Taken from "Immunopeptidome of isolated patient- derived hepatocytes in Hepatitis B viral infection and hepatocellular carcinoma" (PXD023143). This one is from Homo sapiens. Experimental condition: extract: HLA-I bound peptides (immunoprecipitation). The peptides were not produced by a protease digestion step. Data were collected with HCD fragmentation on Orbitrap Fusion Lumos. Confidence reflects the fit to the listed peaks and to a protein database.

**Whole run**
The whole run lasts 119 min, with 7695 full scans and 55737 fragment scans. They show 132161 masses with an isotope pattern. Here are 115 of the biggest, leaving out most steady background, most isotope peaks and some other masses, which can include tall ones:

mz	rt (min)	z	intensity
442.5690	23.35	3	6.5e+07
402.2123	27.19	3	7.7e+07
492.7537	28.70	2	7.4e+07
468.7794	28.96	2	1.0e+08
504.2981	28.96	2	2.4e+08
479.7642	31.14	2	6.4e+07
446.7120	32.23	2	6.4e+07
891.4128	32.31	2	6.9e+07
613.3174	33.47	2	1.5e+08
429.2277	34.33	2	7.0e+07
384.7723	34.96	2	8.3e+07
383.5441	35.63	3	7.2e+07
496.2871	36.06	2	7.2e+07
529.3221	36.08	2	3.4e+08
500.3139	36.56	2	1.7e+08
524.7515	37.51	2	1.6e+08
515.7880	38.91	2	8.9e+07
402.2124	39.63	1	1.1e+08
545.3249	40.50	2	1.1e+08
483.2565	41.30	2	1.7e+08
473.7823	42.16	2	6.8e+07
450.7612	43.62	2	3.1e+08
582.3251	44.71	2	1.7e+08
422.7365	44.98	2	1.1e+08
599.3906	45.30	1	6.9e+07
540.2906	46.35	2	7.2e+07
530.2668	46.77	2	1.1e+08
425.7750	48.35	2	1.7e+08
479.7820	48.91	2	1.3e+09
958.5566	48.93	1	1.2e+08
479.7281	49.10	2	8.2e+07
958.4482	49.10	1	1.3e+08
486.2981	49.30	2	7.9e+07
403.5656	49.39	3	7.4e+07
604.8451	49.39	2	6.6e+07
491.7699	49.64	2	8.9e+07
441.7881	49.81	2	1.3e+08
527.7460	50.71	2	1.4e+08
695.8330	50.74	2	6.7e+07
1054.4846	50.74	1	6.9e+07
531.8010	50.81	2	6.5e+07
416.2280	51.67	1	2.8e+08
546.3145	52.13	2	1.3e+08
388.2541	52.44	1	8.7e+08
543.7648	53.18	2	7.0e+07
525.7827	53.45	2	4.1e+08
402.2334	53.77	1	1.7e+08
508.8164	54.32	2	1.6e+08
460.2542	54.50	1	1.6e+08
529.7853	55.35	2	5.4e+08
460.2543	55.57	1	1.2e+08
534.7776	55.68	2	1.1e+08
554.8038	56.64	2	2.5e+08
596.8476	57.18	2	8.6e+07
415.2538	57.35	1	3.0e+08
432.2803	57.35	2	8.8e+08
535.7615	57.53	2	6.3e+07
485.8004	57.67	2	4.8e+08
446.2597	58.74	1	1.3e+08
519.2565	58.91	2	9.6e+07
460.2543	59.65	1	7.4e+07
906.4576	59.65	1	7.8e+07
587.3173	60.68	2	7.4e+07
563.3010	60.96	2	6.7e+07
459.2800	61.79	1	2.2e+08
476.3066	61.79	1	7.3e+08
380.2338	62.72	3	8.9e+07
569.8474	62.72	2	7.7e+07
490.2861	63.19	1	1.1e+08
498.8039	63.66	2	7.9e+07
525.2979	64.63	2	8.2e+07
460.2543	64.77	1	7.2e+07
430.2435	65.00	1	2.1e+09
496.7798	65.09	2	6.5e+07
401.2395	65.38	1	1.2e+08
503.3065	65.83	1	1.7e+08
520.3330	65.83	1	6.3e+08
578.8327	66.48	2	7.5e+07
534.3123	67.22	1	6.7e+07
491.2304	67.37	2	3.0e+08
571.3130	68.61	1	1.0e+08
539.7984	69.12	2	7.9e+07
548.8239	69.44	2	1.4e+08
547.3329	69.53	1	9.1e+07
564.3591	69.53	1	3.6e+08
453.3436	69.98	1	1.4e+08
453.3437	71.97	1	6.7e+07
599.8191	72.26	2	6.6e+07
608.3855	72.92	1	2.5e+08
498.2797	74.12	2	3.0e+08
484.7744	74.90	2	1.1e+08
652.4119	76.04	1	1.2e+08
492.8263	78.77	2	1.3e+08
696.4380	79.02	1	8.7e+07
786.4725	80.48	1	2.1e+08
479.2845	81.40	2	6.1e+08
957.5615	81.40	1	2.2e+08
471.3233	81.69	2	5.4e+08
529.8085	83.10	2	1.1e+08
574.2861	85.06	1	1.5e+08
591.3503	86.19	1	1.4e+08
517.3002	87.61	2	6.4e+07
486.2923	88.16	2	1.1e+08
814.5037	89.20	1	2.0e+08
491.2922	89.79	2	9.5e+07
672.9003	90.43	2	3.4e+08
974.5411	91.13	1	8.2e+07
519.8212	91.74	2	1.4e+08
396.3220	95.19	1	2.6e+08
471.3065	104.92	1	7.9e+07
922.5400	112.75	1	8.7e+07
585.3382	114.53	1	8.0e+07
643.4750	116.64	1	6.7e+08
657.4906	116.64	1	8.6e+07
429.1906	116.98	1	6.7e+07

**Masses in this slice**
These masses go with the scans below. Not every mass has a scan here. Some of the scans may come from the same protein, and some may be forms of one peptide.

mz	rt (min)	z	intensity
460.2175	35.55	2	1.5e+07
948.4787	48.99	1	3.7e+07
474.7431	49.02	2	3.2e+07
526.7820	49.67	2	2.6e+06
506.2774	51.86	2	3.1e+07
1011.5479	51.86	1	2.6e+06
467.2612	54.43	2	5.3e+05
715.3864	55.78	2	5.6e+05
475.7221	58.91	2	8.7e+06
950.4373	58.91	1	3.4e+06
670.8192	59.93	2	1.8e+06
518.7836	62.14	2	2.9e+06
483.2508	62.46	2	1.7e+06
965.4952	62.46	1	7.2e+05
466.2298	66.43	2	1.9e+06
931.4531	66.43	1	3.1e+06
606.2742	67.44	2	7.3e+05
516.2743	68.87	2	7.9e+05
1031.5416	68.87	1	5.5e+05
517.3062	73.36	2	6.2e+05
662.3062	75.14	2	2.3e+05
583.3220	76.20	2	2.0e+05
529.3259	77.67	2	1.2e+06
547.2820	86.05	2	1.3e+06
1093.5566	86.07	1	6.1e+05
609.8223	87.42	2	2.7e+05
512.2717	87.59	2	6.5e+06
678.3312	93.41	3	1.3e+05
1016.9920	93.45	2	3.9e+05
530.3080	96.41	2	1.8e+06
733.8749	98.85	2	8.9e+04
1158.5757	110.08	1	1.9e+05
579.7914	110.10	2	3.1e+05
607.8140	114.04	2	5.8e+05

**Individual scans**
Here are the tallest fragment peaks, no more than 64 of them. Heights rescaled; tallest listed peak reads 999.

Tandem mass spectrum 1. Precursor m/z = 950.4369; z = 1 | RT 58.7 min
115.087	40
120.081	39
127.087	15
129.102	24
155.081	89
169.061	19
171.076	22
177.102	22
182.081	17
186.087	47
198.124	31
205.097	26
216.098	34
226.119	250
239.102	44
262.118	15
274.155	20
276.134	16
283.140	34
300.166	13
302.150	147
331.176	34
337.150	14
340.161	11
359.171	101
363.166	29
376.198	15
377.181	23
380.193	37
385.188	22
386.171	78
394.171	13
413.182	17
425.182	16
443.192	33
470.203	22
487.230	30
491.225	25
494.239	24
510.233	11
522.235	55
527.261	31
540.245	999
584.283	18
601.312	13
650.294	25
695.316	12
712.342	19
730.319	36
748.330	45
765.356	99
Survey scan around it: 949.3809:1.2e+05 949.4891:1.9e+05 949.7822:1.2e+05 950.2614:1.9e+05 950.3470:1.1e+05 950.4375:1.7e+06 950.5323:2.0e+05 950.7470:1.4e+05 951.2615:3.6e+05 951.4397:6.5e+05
Top hit: GQPQPGFGY, probability 0.99
Protein: Clathrin heavy chain 1 (CLTC, Q00610)
Ion assignments:
m/z 182.081: y1
m/z 239.102: y2
m/z 386.171: y3
m/z 443.192: y4
m/z 540.245: y5
m/z 765.356: y7
m/z 186.087: b2
m/z 283.140: b3
m/z 712.342: b7
m/z 425.182: y4-H2O
m/z 748.330: y7-NH3
m/z 394.171: b4-NH3
m/z 491.225: b5-NH3
m/z 695.316: b7-NH3
m/z 127.087: internal PG-CO
m/z 155.081: internal PG
m/z 177.102: internal GF-CO
m/z 198.124: internal QP-CO
m/z 205.097: internal GF
m/z 226.119: internal QP
m/z 262.118: internal GFG
m/z 302.150: internal PGF
m/z 359.171: internal PGFG
m/z 380.193: internal PQPG
m/z 527.261: internal PQPGF
m/z 584.283: internal PQPGFG
m/z 120.081: immonium F

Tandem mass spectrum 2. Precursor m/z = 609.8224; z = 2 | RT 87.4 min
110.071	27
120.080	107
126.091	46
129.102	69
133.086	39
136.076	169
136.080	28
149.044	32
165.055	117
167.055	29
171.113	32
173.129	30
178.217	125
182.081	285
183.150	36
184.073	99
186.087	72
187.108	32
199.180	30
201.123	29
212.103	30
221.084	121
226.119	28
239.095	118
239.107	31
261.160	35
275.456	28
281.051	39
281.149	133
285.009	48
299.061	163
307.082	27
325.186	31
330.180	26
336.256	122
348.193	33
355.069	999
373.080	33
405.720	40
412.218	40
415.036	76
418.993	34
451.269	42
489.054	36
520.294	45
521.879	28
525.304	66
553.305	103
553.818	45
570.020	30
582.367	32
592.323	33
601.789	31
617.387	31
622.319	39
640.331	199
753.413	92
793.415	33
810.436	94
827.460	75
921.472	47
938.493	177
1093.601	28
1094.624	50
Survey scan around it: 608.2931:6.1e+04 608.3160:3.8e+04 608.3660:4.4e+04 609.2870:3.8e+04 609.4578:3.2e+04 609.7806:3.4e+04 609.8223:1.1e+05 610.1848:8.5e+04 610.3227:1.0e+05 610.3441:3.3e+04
Top hit: SPLNLDIGQVY, probability 0.99
Protein: L-aminoadipate-semialdehyde dehydrogenase-phosphopantetheinyl transferase (AASDHPPT, Q9NRN7)
Ion assignments:
m/z 182.081: y1
m/z 281.149: y2
m/z 921.472: y8
m/z 412.218: b4
m/z 525.304: b5
m/z 640.331: b6
m/z 753.413: b7
m/z 810.436: b8
m/z 938.493: b9
m/z 622.319: b6-H2O
m/z 793.415: b8-NH3
m/z 325.186: internal PLN
m/z 136.076: immonium Y

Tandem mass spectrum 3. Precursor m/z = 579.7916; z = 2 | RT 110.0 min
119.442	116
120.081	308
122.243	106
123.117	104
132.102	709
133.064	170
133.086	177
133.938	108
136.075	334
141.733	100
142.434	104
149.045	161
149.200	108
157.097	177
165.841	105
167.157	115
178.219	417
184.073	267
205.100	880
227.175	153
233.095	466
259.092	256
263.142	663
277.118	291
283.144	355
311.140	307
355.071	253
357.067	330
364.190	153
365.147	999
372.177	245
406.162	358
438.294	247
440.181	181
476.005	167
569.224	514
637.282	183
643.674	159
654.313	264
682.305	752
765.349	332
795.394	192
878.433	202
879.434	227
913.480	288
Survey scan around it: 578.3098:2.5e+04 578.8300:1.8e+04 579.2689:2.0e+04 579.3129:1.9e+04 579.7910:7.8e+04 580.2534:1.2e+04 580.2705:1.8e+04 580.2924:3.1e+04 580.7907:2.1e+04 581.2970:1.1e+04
Top hit: YFEELITML, probability 0.99
Protein: Clathrin heavy chain 1 (CLTC, Q00610)
Ion assignments:
m/z 132.102: y1
m/z 263.142: y2
m/z 364.190: y3
m/z 311.140: b2
m/z 440.181: b3
m/z 569.224: b4
m/z 682.305: b5
m/z 795.394: b6
m/z 878.433: b7-H2O
m/z 283.144: a2
m/z 654.313: a5
m/z 372.177: internal EEL
m/z 406.162: internal FEE
m/z 120.081: immonium F
m/z 136.075: immonium Y
m/z 879.434: b7-H2O 13C

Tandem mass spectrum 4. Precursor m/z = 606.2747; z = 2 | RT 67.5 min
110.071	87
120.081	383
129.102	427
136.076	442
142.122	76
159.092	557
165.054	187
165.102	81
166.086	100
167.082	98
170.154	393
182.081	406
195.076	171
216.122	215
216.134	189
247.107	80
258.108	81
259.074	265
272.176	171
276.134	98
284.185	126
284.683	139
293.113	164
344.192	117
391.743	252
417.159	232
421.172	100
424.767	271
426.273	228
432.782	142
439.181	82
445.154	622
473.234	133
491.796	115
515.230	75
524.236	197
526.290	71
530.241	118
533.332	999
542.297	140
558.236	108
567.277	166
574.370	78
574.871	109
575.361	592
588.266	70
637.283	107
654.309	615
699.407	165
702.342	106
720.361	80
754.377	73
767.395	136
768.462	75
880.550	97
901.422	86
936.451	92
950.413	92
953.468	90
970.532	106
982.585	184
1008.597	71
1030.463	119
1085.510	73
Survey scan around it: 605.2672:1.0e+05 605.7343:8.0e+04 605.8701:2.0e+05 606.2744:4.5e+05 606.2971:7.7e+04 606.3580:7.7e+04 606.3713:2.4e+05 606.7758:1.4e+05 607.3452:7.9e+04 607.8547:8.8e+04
Top hit: (pyro)-QM(ox)WISKQEY, probability 0.99
Protein: Actin, cytoplasmic 1 (ACTB, P60709) (or a close relative)
Ion assignments:
m/z 182.081: y1
m/z 439.181: y3
m/z 567.277: y4
m/z 654.309: y5
m/z 767.395: y6
m/z 953.468: y7
m/z 259.074: b2
m/z 445.154: b3
m/z 558.236: b4
m/z 901.422: b7
m/z 1030.463: b8
m/z 293.113: y2-H2O
m/z 421.172: y3-H2O
m/z 637.283: y5-NH3
m/z 936.451: y7-NH3
m/z 195.076: b2-CH4SO
m/z 417.159: a3
m/z 530.241: a4
m/z 344.192: internal SKQ
m/z 473.234: internal SKQE
m/z 136.076: immonium Y
m/z 159.092: immonium W

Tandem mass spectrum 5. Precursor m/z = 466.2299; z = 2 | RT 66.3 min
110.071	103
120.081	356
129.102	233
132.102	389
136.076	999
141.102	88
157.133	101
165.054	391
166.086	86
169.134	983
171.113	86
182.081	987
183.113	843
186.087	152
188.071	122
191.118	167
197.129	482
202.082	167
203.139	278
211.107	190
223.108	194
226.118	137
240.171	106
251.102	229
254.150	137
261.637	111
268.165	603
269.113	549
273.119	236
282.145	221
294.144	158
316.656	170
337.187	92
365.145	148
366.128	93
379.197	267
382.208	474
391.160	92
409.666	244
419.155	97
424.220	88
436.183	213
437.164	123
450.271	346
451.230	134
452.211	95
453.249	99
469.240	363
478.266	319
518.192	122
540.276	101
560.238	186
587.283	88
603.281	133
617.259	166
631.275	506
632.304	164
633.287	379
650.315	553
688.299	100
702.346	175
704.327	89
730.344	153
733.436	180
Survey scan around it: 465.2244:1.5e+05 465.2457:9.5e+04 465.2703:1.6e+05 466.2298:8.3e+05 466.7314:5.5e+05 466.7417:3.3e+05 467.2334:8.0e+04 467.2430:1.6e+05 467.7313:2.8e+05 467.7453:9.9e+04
Top hit: (pyro)-QVAPVANSY, probability 0.99
Protein: Protein C-ets-2 (ETS2, P15036)
Ion assignments:
m/z 182.081: y1
m/z 269.113: y2
m/z 650.315: y6
m/z 211.107: b2
m/z 282.145: b3
m/z 379.197: b4
m/z 478.266: b5
m/z 251.102: y2-H2O
m/z 365.145: y3-H2O
m/z 366.128: y3-NH3
m/z 436.183: y4-H2O
m/z 437.164: y4-NH3
m/z 632.304: y6-H2O
m/z 633.287: y6-NH3
m/z 704.327: y7-NH3
m/z 183.113: a2
m/z 254.150: a3
m/z 450.271: a5
m/z 268.165: internal VAP
m/z 273.119: internal ANS
m/z 382.208: internal PVAN
m/z 469.240: internal PVANS
m/z 136.076: immonium Y

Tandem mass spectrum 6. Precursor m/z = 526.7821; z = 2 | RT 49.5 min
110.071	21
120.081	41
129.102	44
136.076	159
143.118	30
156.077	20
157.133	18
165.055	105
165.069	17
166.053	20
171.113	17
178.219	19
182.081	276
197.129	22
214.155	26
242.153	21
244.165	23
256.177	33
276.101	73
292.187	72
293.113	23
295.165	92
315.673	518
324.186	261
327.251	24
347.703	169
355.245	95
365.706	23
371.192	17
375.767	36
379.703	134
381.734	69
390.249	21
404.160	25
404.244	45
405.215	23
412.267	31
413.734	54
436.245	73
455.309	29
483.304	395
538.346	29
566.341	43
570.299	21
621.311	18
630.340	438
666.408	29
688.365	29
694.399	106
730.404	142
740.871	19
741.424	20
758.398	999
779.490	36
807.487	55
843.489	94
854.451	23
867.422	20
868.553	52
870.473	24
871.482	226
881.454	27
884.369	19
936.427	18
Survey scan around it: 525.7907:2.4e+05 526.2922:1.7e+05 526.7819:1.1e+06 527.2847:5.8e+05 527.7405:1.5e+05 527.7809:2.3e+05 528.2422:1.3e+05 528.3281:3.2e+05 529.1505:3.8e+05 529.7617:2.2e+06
Top hit: RVVGAM(ox)QLY, probability 0.99
Protein: Clathrin heavy chain 1 (CLTC, Q00610) (or a close relative)
Ion assignments:
m/z 182.081: y1
m/z 295.165: y2
m/z 256.177: b2
m/z 355.245: b3
m/z 412.267: b4
m/z 483.304: b5
m/z 242.153: b5++
m/z 630.340: b6
m/z 315.673: b6++
m/z 758.398: b7
m/z 379.703: b7++
m/z 871.482: b8
m/z 436.245: b8++
m/z 405.215: y3-H2O
m/z 566.341: b6-CH4SO
m/z 694.399: b7-CH4SO
m/z 371.192: b7-NH3++
m/z 807.487: b8-CH4SO
m/z 854.451: b8-NH3
m/z 327.251: a3
m/z 455.309: a5
m/z 730.404: a7
m/z 843.489: a8
m/z 276.101: internal M(ox)Q
m/z 404.160: internal GAM(ox)Q
m/z 136.076: immonium Y

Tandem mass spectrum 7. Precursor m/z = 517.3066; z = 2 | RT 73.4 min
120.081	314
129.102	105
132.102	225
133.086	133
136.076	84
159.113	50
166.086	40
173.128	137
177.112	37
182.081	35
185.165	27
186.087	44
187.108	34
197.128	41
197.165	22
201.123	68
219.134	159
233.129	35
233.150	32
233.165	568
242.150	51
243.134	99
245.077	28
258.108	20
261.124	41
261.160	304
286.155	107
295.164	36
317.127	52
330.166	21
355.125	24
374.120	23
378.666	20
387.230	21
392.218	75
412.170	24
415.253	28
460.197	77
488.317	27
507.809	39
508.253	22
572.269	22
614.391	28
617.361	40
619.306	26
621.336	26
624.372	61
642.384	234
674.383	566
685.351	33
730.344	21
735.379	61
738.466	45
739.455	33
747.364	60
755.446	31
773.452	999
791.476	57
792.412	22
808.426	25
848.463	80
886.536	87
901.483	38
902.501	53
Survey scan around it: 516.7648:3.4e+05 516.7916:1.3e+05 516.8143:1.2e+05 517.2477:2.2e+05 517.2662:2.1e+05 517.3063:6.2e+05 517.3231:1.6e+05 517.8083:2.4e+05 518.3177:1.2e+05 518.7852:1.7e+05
Top hit: FLVGERVTL, probability 0.99
Protein: Elongation factor 1-gamma (EEF1G, P26641)
Ion assignments:
m/z 132.102: y1
m/z 233.150: y2
m/z 488.317: y4
m/z 617.361: y5
m/z 674.383: y6
m/z 773.452: y7
m/z 387.230: y7++
m/z 886.536: y8
m/z 261.160: b2
m/z 755.446: y7-H2O
m/z 233.165: a2
m/z 173.128: internal VT-CO
m/z 201.123: internal VT
m/z 120.081: immonium F

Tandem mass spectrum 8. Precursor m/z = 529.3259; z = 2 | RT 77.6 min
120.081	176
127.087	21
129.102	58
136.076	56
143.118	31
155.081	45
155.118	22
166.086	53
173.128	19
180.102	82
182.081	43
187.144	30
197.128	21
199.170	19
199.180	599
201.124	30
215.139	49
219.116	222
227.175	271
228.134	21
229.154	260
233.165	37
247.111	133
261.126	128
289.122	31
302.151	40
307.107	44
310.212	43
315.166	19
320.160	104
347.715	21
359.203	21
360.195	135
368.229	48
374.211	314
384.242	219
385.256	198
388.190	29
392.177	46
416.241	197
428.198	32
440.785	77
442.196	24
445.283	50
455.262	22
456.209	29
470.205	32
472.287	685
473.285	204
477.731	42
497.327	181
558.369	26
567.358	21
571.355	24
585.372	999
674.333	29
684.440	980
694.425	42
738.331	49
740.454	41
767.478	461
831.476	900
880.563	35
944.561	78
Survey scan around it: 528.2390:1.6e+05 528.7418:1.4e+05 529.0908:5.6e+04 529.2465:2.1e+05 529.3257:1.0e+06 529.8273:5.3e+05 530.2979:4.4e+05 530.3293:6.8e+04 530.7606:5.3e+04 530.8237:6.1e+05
Top hit: LLM(ox)VLSPRL, probability 0.99
Protein: Clathrin heavy chain 1 (CLTC, Q00610)
Ion assignments:
m/z 385.256: y3
m/z 472.287: y4
m/z 585.372: y5
m/z 684.440: y6
m/z 831.476: y7
m/z 416.241: y7++
m/z 944.561: y8
m/z 227.175: b2
m/z 374.211: b3
m/z 368.229: y3-NH3
m/z 228.134: y4-NH3++
m/z 567.358: y5-H2O
m/z 767.478: y7-CH4SO
m/z 384.242: y7-CH4SO++
m/z 880.563: y8-CH4SO
m/z 310.212: b3-CH4SO
m/z 199.180: a2
m/z 497.327: p-CH4SO++
m/z 173.128: internal LS-CO
m/z 201.124: internal LS
m/z 219.116: internal M(ox)V-CO
m/z 247.111: internal M(ox)V
m/z 261.126: internal LM(ox)
m/z 360.195: internal LM(ox)V

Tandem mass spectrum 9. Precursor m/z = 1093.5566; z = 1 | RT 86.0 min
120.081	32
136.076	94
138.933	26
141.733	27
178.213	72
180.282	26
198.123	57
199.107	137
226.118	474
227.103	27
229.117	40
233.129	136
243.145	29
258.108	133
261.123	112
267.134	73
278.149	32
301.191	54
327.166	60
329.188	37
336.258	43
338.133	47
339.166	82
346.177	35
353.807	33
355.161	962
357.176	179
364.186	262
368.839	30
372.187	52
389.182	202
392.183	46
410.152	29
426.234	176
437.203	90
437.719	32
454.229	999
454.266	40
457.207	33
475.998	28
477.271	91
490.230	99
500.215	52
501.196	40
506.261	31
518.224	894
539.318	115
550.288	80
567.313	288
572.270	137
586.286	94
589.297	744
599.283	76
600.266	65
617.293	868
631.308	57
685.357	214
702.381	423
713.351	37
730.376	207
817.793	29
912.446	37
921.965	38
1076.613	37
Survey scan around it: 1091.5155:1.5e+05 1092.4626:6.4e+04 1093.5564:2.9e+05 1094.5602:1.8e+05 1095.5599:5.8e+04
Top hit: YPQEVIPTF, probability 0.99
Protein: DNA replication licensing factor MCM4 (MCM4, P33991)
Ion assignments:
m/z 267.134: y2
m/z 364.186: y3
m/z 477.271: y4
m/z 261.123: b2
m/z 389.182: b3
m/z 518.224: b4
m/z 617.293: b5
m/z 730.376: b6
m/z 346.177: y3-H2O
m/z 500.215: b4-H2O
m/z 501.196: b4-NH3
m/z 599.283: b5-H2O
m/z 600.266: b5-NH3
m/z 713.351: b6-NH3
m/z 233.129: a2
m/z 490.230: a4
m/z 589.297: a5
m/z 702.381: a6
m/z 339.166: internal QEV-H2O
m/z 355.161: internal PQE
m/z 357.176: internal QEV
m/z 454.229: internal PQEV
m/z 567.313: internal PQEVI
m/z 120.081: immonium F
m/z 136.076: immonium Y

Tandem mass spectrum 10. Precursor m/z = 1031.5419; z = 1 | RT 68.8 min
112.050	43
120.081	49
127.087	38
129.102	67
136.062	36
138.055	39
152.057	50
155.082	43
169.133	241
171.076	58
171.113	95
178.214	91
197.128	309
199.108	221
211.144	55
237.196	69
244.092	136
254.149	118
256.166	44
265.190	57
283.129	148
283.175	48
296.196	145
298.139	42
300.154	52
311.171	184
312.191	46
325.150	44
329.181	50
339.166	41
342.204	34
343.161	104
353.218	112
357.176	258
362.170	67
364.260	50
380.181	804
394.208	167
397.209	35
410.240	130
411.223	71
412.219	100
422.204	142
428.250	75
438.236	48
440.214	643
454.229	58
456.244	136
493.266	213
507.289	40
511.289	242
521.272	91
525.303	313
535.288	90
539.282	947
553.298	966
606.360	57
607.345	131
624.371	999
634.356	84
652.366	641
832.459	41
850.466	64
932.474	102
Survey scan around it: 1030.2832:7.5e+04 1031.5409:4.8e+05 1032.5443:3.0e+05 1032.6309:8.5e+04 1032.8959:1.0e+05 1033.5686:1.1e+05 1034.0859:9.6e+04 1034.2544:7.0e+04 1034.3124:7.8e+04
Top hit: VPVGGELPTY, probability 0.99
Protein: Tetratricopeptide repeat protein 17 (TTC17, Q96AE7)
Ion assignments:
m/z 283.129: y2
m/z 380.181: y3
m/z 493.266: y4
m/z 932.474: y9
m/z 197.128: b2
m/z 296.196: b3
m/z 353.218: b4
m/z 410.240: b5
m/z 539.282: b6
m/z 652.366: b7
m/z 850.466: b9
m/z 362.170: y3-H2O
m/z 521.272: b6-H2O
m/z 634.356: b7-H2O
m/z 832.459: b9-H2O
m/z 169.133: a2
m/z 511.289: a6
m/z 624.371: a7
m/z 244.092: internal GGE
m/z 254.149: internal PVG
m/z 300.154: internal GEL
m/z 311.171: internal PVGG
m/z 312.191: internal LPT
m/z 343.161: internal VGGE
m/z 357.176: internal GGEL
m/z 397.209: internal GELP
m/z 440.214: internal PVGGE
m/z 553.298: internal PVGGEL

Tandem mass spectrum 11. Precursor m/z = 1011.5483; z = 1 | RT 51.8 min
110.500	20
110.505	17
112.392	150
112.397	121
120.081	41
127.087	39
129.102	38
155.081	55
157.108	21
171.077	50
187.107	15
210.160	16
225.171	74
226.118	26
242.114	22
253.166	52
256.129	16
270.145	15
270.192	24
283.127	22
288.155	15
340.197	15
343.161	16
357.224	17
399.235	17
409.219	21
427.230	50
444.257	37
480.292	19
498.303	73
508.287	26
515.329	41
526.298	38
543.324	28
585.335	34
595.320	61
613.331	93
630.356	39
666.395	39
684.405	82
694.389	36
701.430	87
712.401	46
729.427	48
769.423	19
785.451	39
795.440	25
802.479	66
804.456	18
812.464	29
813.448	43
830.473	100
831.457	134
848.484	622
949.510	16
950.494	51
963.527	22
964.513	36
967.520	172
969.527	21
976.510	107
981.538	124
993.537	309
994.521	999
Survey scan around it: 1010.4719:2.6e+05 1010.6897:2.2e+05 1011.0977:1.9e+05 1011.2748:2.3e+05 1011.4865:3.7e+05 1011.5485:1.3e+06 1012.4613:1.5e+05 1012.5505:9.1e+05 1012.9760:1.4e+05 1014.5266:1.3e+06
Top hit: RLSSVSVTY, probability 0.99
Protein: Protein C-ets-2 (ETS2, P15036)
Ion assignments:
m/z 283.127: y2
m/z 270.192: b2
m/z 357.224: b3
m/z 444.257: b4
m/z 543.324: b5
m/z 630.356: b6
m/z 729.427: b7
m/z 830.473: b8
m/z 427.230: b4-NH3
m/z 526.298: b5-NH3
m/z 613.331: b6-NH3
m/z 712.401: b7-NH3
m/z 812.464: b8-H2O
m/z 813.448: b8-NH3
m/z 515.329: a5
m/z 701.430: a7
m/z 802.479: a8
m/z 993.537: p-H2O
m/z 994.521: p-NH3
m/z 187.107: internal SV
m/z 270.145: internal LSS-H2O
m/z 288.155: internal LSS

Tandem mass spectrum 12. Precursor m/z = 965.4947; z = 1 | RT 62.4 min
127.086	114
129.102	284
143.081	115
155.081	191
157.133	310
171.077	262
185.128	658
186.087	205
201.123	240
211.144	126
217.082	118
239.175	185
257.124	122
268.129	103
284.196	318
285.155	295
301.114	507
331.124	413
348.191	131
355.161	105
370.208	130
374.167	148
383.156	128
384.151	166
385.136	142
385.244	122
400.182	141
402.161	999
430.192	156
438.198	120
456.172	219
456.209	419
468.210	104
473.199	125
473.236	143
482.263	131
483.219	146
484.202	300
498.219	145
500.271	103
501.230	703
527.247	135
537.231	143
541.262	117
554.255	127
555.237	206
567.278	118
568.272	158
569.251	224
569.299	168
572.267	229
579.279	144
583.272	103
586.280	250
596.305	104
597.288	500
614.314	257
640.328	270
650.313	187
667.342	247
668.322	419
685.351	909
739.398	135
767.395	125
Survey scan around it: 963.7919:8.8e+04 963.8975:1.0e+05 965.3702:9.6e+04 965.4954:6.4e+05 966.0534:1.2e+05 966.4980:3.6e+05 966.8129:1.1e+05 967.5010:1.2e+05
Top hit: ALVTDNAVY, probability 0.99
Protein: Clathrin heavy chain 1 (CLTC, Q00610)
Ion assignments:
m/z 185.128: b2
m/z 284.196: b3
m/z 385.244: b4
m/z 500.271: b5
m/z 614.314: b6
m/z 685.351: b7
m/z 482.263: b5-H2O
m/z 596.305: b6-H2O
m/z 597.288: b6-NH3
m/z 667.342: b7-H2O
m/z 668.322: b7-NH3
m/z 767.395: b8-NH3
m/z 157.133: a2
m/z 285.155: internal NAV
m/z 301.114: internal DNA
m/z 331.124: internal TDN
m/z 400.182: internal DNAV
m/z 402.161: internal TDNA
m/z 430.192: internal VTDN

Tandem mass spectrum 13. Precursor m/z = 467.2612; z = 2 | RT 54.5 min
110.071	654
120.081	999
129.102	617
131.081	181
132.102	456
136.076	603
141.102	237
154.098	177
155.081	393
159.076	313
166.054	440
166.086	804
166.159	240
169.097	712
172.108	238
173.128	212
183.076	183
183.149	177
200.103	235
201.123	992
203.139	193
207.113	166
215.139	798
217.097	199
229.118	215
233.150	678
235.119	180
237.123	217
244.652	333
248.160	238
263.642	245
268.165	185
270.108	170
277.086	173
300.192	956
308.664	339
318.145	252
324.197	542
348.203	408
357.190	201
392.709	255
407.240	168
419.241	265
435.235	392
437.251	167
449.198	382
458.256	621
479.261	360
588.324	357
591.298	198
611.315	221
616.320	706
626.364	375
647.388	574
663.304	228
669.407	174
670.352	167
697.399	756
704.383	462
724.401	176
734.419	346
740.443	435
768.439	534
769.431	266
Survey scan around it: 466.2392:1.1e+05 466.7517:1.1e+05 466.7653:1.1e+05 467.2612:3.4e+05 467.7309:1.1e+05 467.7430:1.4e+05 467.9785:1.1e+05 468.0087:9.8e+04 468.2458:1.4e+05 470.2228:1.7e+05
Top hit: QASPLHPAL, probability 0.99
Protein: Glycosylated lysosomal membrane protein (GLMP, Q8WWB7)
Ion assignments:
m/z 132.102: y1
m/z 203.139: y2
m/z 300.192: y3
m/z 437.251: y4
m/z 647.388: y6
m/z 324.197: y6++
m/z 734.419: y7
m/z 200.103: b2
m/z 419.241: y4-H2O
m/z 183.076: b2-NH3
m/z 270.108: b3-NH3
m/z 479.261: b5-H2O
m/z 616.320: b6-H2O
m/z 308.664: b6-H2O++
m/z 357.190: b7-H2O++
m/z 392.709: b8-H2O++
m/z 172.108: a2
m/z 458.256: p-H2O++
m/z 348.203: internal PLH
m/z 435.235: internal SPLH
m/z 110.071: immonium H

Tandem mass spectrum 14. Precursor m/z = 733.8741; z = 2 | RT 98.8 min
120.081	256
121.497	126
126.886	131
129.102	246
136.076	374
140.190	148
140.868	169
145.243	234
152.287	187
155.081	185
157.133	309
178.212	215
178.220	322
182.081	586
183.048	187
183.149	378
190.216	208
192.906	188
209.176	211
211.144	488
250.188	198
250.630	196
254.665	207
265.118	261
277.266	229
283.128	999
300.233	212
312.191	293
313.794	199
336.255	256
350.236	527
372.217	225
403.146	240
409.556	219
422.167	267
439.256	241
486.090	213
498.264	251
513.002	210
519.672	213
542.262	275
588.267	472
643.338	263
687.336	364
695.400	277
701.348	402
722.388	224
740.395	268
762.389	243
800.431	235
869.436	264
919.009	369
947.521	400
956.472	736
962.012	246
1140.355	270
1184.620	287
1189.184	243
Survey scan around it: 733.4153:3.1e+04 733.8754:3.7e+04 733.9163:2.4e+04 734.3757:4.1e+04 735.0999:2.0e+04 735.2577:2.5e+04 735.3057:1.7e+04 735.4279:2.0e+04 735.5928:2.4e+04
Top hit: IPLDFDVSSPLTY, probability 0.99
Protein: DNA replication licensing factor MCM4 (MCM4, P33991)
Ion assignments:
m/z 182.081: y1
m/z 283.128: y2
m/z 211.144: b2
m/z 439.256: b4
m/z 701.348: b6
m/z 1184.620: b11
m/z 265.118: y2-H2O
m/z 869.436: b8-H2O
m/z 956.472: b9-H2O
m/z 183.149: a2
m/z 312.191: internal PLT
m/z 588.267: internal PLDFD
m/z 687.336: internal PLDFDV
m/z 120.081: immonium F
m/z 136.076: immonium Y

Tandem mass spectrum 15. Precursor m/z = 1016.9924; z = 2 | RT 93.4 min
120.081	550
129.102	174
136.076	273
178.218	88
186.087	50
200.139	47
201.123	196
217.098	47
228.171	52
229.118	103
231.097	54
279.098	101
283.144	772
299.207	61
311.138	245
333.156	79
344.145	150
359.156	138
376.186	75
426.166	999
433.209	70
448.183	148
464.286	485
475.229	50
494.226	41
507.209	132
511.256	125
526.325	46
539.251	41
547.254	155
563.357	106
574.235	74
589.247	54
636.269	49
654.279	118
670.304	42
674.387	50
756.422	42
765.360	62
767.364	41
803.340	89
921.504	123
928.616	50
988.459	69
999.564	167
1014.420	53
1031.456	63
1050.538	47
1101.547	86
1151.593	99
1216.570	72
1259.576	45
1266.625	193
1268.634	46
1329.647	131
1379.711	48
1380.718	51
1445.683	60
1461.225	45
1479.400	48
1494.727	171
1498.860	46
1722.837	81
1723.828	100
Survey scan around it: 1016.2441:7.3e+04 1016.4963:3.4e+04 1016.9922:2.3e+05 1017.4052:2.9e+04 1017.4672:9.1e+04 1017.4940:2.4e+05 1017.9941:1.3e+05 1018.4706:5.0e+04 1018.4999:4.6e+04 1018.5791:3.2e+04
Top hit: FYDIDLDTETEQVKGLF, probability 0.99
Protein: Monofunctional C1-tetrahydrofolate synthase, mitochondrial (MTHFD1L, Q6UB35)
Ion assignments:
m/z 464.286: y4
m/z 563.357: y5
m/z 921.504: y8
m/z 1050.538: y9
m/z 1151.593: y10
m/z 1266.625: y11
m/z 1379.711: y12
m/z 1494.727: y13
m/z 1722.837: y15
m/z 311.138: b2
m/z 426.166: b3
m/z 539.251: b4
m/z 654.279: b5
m/z 767.364: b6
m/z 674.387: y6-NH3
m/z 636.269: b5-H2O
m/z 283.144: a2
m/z 511.256: a4
m/z 201.123: internal DI-CO
m/z 228.171: internal VK
m/z 229.118: internal DI
m/z 231.097: internal TE
m/z 279.098: internal YD
m/z 299.207: internal KGL
m/z 344.145: internal DID
m/z 359.156: internal TEQ
m/z 507.209: internal YDID
m/z 120.081: immonium F
m/z 136.076: immonium Y
m/z 1380.718: y12 13C
m/z 1723.828: y15 13C

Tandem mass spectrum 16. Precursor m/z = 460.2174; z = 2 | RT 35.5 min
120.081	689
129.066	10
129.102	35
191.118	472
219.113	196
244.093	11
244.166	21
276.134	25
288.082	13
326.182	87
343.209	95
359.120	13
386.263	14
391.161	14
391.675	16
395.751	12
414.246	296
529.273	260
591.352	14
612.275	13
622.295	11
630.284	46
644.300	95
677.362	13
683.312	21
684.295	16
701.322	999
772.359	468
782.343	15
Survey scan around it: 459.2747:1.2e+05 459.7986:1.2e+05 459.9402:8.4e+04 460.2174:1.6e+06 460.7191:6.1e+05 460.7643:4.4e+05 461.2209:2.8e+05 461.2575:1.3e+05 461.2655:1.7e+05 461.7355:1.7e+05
Top hit: FAGDDAPRA, probability 0.99
Protein: Actin, cytoplasmic 1 (ACTB, P60709) (or a close relative)
Ion assignments:
m/z 343.209: y3
m/z 414.246: y4
m/z 529.273: y5
m/z 644.300: y6
m/z 701.322: y7
m/z 772.359: y8
m/z 219.113: b2
m/z 276.134: b3
m/z 391.161: b4
m/z 326.182: y3-NH3
m/z 683.312: y7-H2O
m/z 684.295: y7-NH3
m/z 191.118: a2
m/z 129.066: internal AG
m/z 244.093: internal AGD
m/z 288.082: internal GDD
m/z 359.120: internal AGDD
m/z 120.081: immonium F

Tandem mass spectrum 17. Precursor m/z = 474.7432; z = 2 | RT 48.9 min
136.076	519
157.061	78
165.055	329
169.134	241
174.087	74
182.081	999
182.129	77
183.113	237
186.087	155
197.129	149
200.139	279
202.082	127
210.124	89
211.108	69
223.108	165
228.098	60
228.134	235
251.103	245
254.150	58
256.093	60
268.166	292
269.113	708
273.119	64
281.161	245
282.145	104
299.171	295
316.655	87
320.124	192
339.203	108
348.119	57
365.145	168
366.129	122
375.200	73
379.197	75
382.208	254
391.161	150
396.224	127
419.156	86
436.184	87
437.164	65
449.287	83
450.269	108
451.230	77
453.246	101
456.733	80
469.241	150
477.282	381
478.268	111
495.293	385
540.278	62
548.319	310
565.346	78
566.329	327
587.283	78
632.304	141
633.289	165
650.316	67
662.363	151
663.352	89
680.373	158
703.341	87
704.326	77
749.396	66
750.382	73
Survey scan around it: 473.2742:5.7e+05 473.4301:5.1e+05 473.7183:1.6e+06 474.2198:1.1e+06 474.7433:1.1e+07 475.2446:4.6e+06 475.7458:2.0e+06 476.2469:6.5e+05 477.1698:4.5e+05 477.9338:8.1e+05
Compared with scan 5, the neutral mass is about 17.03 Da heavier. The peaks in common include that scan's y1, y2 and y6. Shifted by that mass: that scan's b2 to 228.134, b3 to 299.171, b4 to 396.224, b5 to 495.293.
Top hit: QVAPVANSY, probability 0.99
Protein: Protein C-ets-2 (ETS2, P15036)
Ion assignments:
m/z 182.081: y1
m/z 269.113: y2
m/z 650.316: y6
m/z 228.134: b2
m/z 299.171: b3
m/z 396.224: b4
m/z 495.293: b5
m/z 566.329: b6
m/z 680.373: b7
m/z 251.103: y2-H2O
m/z 365.145: y3-H2O
m/z 366.129: y3-NH3
m/z 436.184: y4-H2O
m/z 437.164: y4-NH3
m/z 632.304: y6-H2O
m/z 633.289: y6-NH3
m/z 703.341: y7-H2O
m/z 704.326: y7-NH3
m/z 210.124: b2-H2O
m/z 211.108: b2-NH3
m/z 281.161: b3-H2O
m/z 282.145: b3-NH3
m/z 379.197: b4-NH3
m/z 477.282: b5-H2O
m/z 478.268: b5-NH3
m/z 548.319: b6-H2O
m/z 662.363: b7-H2O
m/z 663.352: b7-NH3
m/z 749.396: b8-H2O
m/z 750.382: b8-NH3
m/z 200.139: a2
m/z 169.134: internal PV-CO
m/z 174.087: internal NS-CO
m/z 186.087: internal AN
m/z 197.129: internal PV
m/z 202.082: internal NS
m/z 268.166: internal VAP
m/z 273.119: internal ANS
m/z 339.203: internal APVA
m/z 382.208: internal PVAN
m/z 469.241: internal PVANS
m/z 136.076: immonium Y

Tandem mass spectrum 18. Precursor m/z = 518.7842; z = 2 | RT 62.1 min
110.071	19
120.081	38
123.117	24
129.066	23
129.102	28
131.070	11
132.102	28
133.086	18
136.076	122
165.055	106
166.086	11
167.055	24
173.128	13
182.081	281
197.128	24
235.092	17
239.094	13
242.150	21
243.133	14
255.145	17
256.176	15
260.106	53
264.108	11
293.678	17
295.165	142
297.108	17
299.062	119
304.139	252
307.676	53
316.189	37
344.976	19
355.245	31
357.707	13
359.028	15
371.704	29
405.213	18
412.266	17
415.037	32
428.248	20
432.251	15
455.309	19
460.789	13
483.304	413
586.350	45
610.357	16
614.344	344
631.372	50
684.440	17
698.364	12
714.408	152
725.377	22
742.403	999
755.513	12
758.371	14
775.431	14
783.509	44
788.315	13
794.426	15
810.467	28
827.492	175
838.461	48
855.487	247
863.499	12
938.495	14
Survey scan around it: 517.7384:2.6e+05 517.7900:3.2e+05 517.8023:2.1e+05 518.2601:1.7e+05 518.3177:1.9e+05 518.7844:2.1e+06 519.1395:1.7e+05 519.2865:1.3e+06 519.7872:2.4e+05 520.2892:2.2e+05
Against scan 6, this peptide measures about 16.00 Da lighter. Shared peaks include scan 6's b2, b3, b4, b5, y1 and y2. Moved by the same mass, divided by the ion's charge: that scan's b6 to 614.344, b6++ to 307.676, b7 to 742.403, b7++ to 371.704, b8 to 855.487.
Top hit: RVVGAMQLY, probability 0.99
Protein: Clathrin heavy chain 1 (CLTC, Q00610) (or a close relative)
Ion assignments:
m/z 182.081: y1
m/z 295.165: y2
m/z 256.176: b2
m/z 355.245: b3
m/z 412.266: b4
m/z 483.304: b5
m/z 614.344: b6
m/z 307.676: b6++
m/z 742.403: b7
m/z 371.704: b7++
m/z 855.487: b8
m/z 428.248: b8++
m/z 405.213: y3-H2O
m/z 725.377: b7-NH3
m/z 838.461: b8-NH3
m/z 455.309: a5
m/z 586.350: a6
m/z 714.408: a7
m/z 827.492: a8
m/z 129.066: internal GA
m/z 242.150: internal QL
m/z 260.106: internal MQ
m/z 136.076: immonium Y

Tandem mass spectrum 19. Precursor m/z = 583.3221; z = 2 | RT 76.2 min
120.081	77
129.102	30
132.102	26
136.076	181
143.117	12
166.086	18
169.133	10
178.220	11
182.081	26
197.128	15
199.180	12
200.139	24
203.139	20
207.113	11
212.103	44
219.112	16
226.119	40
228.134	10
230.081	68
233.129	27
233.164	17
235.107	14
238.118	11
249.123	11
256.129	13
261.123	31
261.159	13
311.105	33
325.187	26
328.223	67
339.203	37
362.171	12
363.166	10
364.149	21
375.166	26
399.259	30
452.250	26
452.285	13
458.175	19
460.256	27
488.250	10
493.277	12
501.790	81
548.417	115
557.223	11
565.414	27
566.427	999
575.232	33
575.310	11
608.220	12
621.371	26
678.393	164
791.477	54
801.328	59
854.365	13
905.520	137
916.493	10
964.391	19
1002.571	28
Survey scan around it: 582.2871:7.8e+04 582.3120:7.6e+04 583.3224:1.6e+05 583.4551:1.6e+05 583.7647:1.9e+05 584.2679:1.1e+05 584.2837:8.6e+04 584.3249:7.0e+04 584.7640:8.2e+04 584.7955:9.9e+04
Top hit: YPNIGGIIRY, probability 0.99
Protein: Neutral amino acid transporter 9 (SLC38A9, Q8NBW4)
Ion assignments:
m/z 182.081: y1
m/z 621.371: y5
m/z 678.393: y6
m/z 791.477: y7
m/z 905.520: y8
m/z 1002.571: y9
m/z 501.790: y9++
m/z 261.123: b2
m/z 375.166: b3
m/z 488.250: b4
m/z 493.277: y9-NH3++
m/z 233.129: a2
m/z 460.256: a4
m/z 228.134: internal IGG
m/z 325.187: internal PNI
m/z 136.076: immonium Y

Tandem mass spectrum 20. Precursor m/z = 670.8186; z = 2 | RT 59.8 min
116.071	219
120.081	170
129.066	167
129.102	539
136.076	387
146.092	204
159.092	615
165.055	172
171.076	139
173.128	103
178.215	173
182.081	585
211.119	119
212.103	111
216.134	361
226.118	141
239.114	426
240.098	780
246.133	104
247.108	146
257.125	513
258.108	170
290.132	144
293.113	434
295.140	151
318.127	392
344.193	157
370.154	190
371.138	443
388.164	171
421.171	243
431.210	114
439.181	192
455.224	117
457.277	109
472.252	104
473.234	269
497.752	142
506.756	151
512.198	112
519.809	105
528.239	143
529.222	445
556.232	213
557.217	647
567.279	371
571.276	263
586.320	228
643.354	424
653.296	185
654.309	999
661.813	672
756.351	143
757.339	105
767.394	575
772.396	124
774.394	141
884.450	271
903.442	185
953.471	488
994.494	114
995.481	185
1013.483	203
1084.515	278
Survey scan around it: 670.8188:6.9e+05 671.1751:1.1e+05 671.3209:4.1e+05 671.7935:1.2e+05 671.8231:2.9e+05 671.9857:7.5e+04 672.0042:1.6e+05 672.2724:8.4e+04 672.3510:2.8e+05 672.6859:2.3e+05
Relative to scan 4, the neutral mass is about 129.09 Da heavier. The peaks in common include scan 4's y1, y3, y4, y5, y6 and y7. Moved by the same mass: scan 4's b2 to 388.164 (b3 here).
Top hit: QQMWISKQEY, probability 0.99
Protein: Actin, cytoplasmic 1 (ACTB, P60709) (or a close relative)
Ion assignments:
m/z 182.081: y1
m/z 439.181: y3
m/z 567.279: y4
m/z 654.309: y5
m/z 767.394: y6
m/z 953.471: y7
m/z 1084.515: y8
m/z 257.125: b2
m/z 388.164: b3
m/z 293.113: y2-H2O
m/z 421.171: y3-H2O
m/z 239.114: b2-H2O
m/z 240.098: b2-NH3
m/z 370.154: b3-H2O
m/z 371.138: b3-NH3
m/z 556.232: b4-H2O
m/z 557.217: b4-NH3
m/z 756.351: b6-H2O
m/z 757.339: b6-NH3
m/z 884.450: b7-H2O
m/z 1013.483: b8-NH3
m/z 506.756: b8-H2O++
m/z 571.276: b9-H2O++
m/z 661.813: p-H2O++
m/z 216.134: internal SK
m/z 258.108: internal QE
m/z 290.132: internal MW-CO
m/z 318.127: internal MW
m/z 344.193: internal SKQ
m/z 431.210: internal MWI
m/z 457.277: internal ISKQ
m/z 473.234: internal SKQE
m/z 136.076: immonium Y
m/z 159.092: immonium W

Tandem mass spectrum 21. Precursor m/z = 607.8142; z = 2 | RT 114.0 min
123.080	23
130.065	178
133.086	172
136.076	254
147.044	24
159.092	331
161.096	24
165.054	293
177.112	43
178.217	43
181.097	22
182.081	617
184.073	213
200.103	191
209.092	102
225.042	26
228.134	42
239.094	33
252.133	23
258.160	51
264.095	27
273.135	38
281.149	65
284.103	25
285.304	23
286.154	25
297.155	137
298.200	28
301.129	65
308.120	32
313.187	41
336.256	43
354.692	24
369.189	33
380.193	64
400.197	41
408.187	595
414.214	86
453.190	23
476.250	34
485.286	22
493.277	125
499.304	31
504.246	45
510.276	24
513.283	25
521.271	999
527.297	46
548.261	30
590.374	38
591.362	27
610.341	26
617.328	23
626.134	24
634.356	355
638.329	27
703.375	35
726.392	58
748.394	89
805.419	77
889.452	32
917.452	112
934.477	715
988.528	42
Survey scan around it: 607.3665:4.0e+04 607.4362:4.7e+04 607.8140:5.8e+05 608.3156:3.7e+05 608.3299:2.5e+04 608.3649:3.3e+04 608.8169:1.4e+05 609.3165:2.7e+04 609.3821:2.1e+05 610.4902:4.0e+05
Top hit: (pyro)-QPAQLLNWVY, probability 0.99
Protein: Zinc finger CCHC domain-containing protein 24 (ZCCHC24, Q8N2G6)
Ion assignments:
m/z 182.081: y1
m/z 281.149: y2
m/z 209.092: b2
m/z 408.187: b4
m/z 521.271: b5
m/z 634.356: b6
m/z 748.394: b7
m/z 934.477: b8
m/z 504.246: b5-NH3
m/z 617.328: b6-NH3
m/z 917.452: b8-NH3
m/z 181.097: a2
m/z 252.133: a3
m/z 380.193: a4
m/z 493.277: a5
m/z 200.103: internal AQ
m/z 228.134: internal LN
m/z 258.160: internal WV-CO
m/z 273.135: internal NW-CO
m/z 286.154: internal WV
m/z 297.155: internal PAQ
m/z 301.129: internal NW
m/z 313.187: internal AQL
m/z 400.197: internal NWV
m/z 414.214: internal LNW
m/z 513.283: internal LNWV
m/z 527.297: internal LLNW
m/z 136.076: immonium Y
m/z 159.092: immonium W

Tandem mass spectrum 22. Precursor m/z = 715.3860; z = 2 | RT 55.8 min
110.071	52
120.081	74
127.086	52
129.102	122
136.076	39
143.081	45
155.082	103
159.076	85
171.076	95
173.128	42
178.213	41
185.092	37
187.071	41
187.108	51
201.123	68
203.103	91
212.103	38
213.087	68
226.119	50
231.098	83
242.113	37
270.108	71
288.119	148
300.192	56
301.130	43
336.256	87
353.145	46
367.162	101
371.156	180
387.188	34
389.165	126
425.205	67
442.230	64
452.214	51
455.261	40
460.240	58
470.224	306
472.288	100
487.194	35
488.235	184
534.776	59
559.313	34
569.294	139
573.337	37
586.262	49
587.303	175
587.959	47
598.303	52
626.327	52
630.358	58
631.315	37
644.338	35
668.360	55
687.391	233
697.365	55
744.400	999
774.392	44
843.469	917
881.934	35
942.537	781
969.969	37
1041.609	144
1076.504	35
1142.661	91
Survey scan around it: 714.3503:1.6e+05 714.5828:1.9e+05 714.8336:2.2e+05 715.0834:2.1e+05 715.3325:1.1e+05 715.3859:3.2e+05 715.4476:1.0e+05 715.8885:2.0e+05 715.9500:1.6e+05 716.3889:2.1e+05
Top hit: TGETVVVGGGTPSRL, probability 0.99
Protein: Dehydrogenase/reductase SDR family member 4 (DHRS4, Q9BTZ2)
Ion assignments:
m/z 472.288: y4
m/z 573.337: y5
m/z 630.358: y6
m/z 744.400: y8
m/z 843.469: y9
m/z 942.537: y10
m/z 1041.609: y11
m/z 1142.661: y12
m/z 159.076: b2
m/z 288.119: b3
m/z 389.165: b4
m/z 488.235: b5
m/z 587.303: b6
m/z 455.261: y4-NH3
m/z 270.108: b3-H2O
m/z 371.156: b4-H2O
m/z 470.224: b5-H2O
m/z 569.294: b6-H2O
m/z 668.360: b7-H2O
m/z 460.240: a5
m/z 559.313: a6
m/z 173.128: internal TV-CO
m/z 185.092: internal PS
m/z 187.071: internal GE
m/z 201.123: internal TV
m/z 203.103: internal ET-CO
m/z 213.087: internal ET-H2O
m/z 231.098: internal ET
m/z 300.192: internal TVV
m/z 387.188: internal GETV

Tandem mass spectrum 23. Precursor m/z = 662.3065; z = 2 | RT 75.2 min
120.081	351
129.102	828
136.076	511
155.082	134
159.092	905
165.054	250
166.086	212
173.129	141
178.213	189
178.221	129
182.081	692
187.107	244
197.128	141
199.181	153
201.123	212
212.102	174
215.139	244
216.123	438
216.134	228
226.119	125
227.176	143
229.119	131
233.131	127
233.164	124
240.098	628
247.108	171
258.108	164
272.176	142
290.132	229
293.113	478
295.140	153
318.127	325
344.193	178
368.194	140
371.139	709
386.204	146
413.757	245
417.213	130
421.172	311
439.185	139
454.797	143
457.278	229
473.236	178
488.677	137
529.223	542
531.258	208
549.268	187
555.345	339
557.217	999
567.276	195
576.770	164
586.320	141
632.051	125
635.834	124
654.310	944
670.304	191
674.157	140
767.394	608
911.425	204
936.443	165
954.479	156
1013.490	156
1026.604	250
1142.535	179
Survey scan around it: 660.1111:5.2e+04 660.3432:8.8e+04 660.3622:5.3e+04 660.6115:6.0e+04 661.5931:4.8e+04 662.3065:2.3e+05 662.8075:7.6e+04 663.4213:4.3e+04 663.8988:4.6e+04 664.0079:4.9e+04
Against scan 20, the neutral mass is about 17.02 Da lighter. The peaks in common include scan 20's y1, y3, y4, y5 and y6. Shifted by that mass: scan 20's b2 to 240.098, b3 to 371.139.
Top hit: (pyro)-QQMWISKQEY, probability 0.99
Protein: Actin, cytoplasmic 1 (ACTB, P60709) (or a close relative)
Ion assignments:
m/z 182.081: y1
m/z 439.185: y3
m/z 567.276: y4
m/z 654.310: y5
m/z 767.394: y6
m/z 240.098: b2
m/z 371.139: b3
m/z 557.217: b4
m/z 670.304: b5
m/z 1013.490: b8
m/z 1142.535: b9
m/z 293.113: y2-H2O
m/z 421.172: y3-H2O
m/z 549.268: y4-H2O
m/z 936.443: y7-NH3
m/z 212.102: a2
m/z 529.223: a4
m/z 173.129: internal IS-CO
m/z 201.123: internal IS
m/z 216.134: internal SK
m/z 258.108: internal QE
m/z 290.132: internal MW-CO
m/z 318.127: internal MW
m/z 344.193: internal SKQ
m/z 368.194: internal KQE-H2O
m/z 386.204: internal KQE
m/z 457.278: internal ISKQ
m/z 473.236: internal SKQE
m/z 136.076: immonium Y
m/z 159.092: immonium W

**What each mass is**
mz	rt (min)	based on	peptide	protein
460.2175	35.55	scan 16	FAGDDAPRA	ACTB (or a close relative)
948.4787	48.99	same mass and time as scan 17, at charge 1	QVAPVANSY	ETS2
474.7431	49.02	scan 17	QVAPVANSY	ETS2
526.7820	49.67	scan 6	RVVGAM(ox)QLY	CLTC (or a close relative)
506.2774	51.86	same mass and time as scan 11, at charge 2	RLSSVSVTY	ETS2
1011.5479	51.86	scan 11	RLSSVSVTY	ETS2
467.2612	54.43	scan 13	QASPLHPAL	GLMP
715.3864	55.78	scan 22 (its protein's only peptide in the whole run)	TGETVVVGGGTPSRL	DHRS4 (rests on one peptide)
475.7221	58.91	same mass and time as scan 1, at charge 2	GQPQPGFGY	CLTC
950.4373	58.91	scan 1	GQPQPGFGY	CLTC
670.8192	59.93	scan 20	QQMWISKQEY	ACTB (or a close relative)
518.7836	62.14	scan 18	RVVGAMQLY	CLTC (or a close relative)
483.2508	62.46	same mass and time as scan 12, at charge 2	ALVTDNAVY	CLTC
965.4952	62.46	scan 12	ALVTDNAVY	CLTC
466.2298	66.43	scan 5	(pyro)-QVAPVANSY	ETS2
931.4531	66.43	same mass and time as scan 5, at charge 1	(pyro)-QVAPVANSY	ETS2
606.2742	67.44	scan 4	(pyro)-QM(ox)WISKQEY	ACTB (or a close relative)
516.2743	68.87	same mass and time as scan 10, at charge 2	VPVGGELPTY	TTC17
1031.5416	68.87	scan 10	VPVGGELPTY	TTC17
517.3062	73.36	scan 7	FLVGERVTL	EEF1G
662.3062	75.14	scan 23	(pyro)-QQMWISKQEY	ACTB (or a close relative)
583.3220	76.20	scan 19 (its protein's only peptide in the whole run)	YPNIGGIIRY	SLC38A9 (rests on one peptide)
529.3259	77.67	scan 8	LLM(ox)VLSPRL	CLTC
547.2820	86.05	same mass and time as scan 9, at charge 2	YPQEVIPTF	MCM4
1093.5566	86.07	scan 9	YPQEVIPTF	MCM4
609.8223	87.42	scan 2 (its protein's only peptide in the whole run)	SPLNLDIGQVY	AASDHPPT (rests on one peptide)
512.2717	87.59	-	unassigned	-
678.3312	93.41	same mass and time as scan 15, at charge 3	FYDIDLDTETEQVKGLF	MTHFD1L
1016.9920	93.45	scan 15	FYDIDLDTETEQVKGLF	MTHFD1L
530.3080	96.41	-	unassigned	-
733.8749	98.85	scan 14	IPLDFDVSSPLTY	MCM4
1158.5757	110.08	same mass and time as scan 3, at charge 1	YFEELITML	CLTC
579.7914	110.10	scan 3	YFEELITML	CLTC
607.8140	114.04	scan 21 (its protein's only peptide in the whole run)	(pyro)-QPAQLLNWVY	ZCCHC24 (rests on one peptide)

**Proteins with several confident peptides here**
- Scans 1, 3, 6, 8, 12 and 18: 5 peptides of Clathrin heavy chain 1 (CLTC, Q00610). These scans cover residues 120-128, 176-184, 1295-1303, 1422-1430 and 1665-1673 of its 1675 residues. 1 of the peptides could also come from a close relative.
- Scans 4, 16, 20 and 23: 3 peptides of Actin, cytoplasmic 1 (ACTB, P60709). These scans cover residues 21-29 and 353-362 of its 375 residues. Each could also come from a close relative.
- Scans 5, 11 and 17: 2 peptides of Protein C-ets-2 (ETS2, P15036). These scans cover residues 11-19 and 243-251 of its 469 residues.
- Scans 9 and 14: 2 peptides of DNA replication licensing factor MCM4 (MCM4, P33991). These scans cover residues 80-92 and 229-237 of its 863 residues.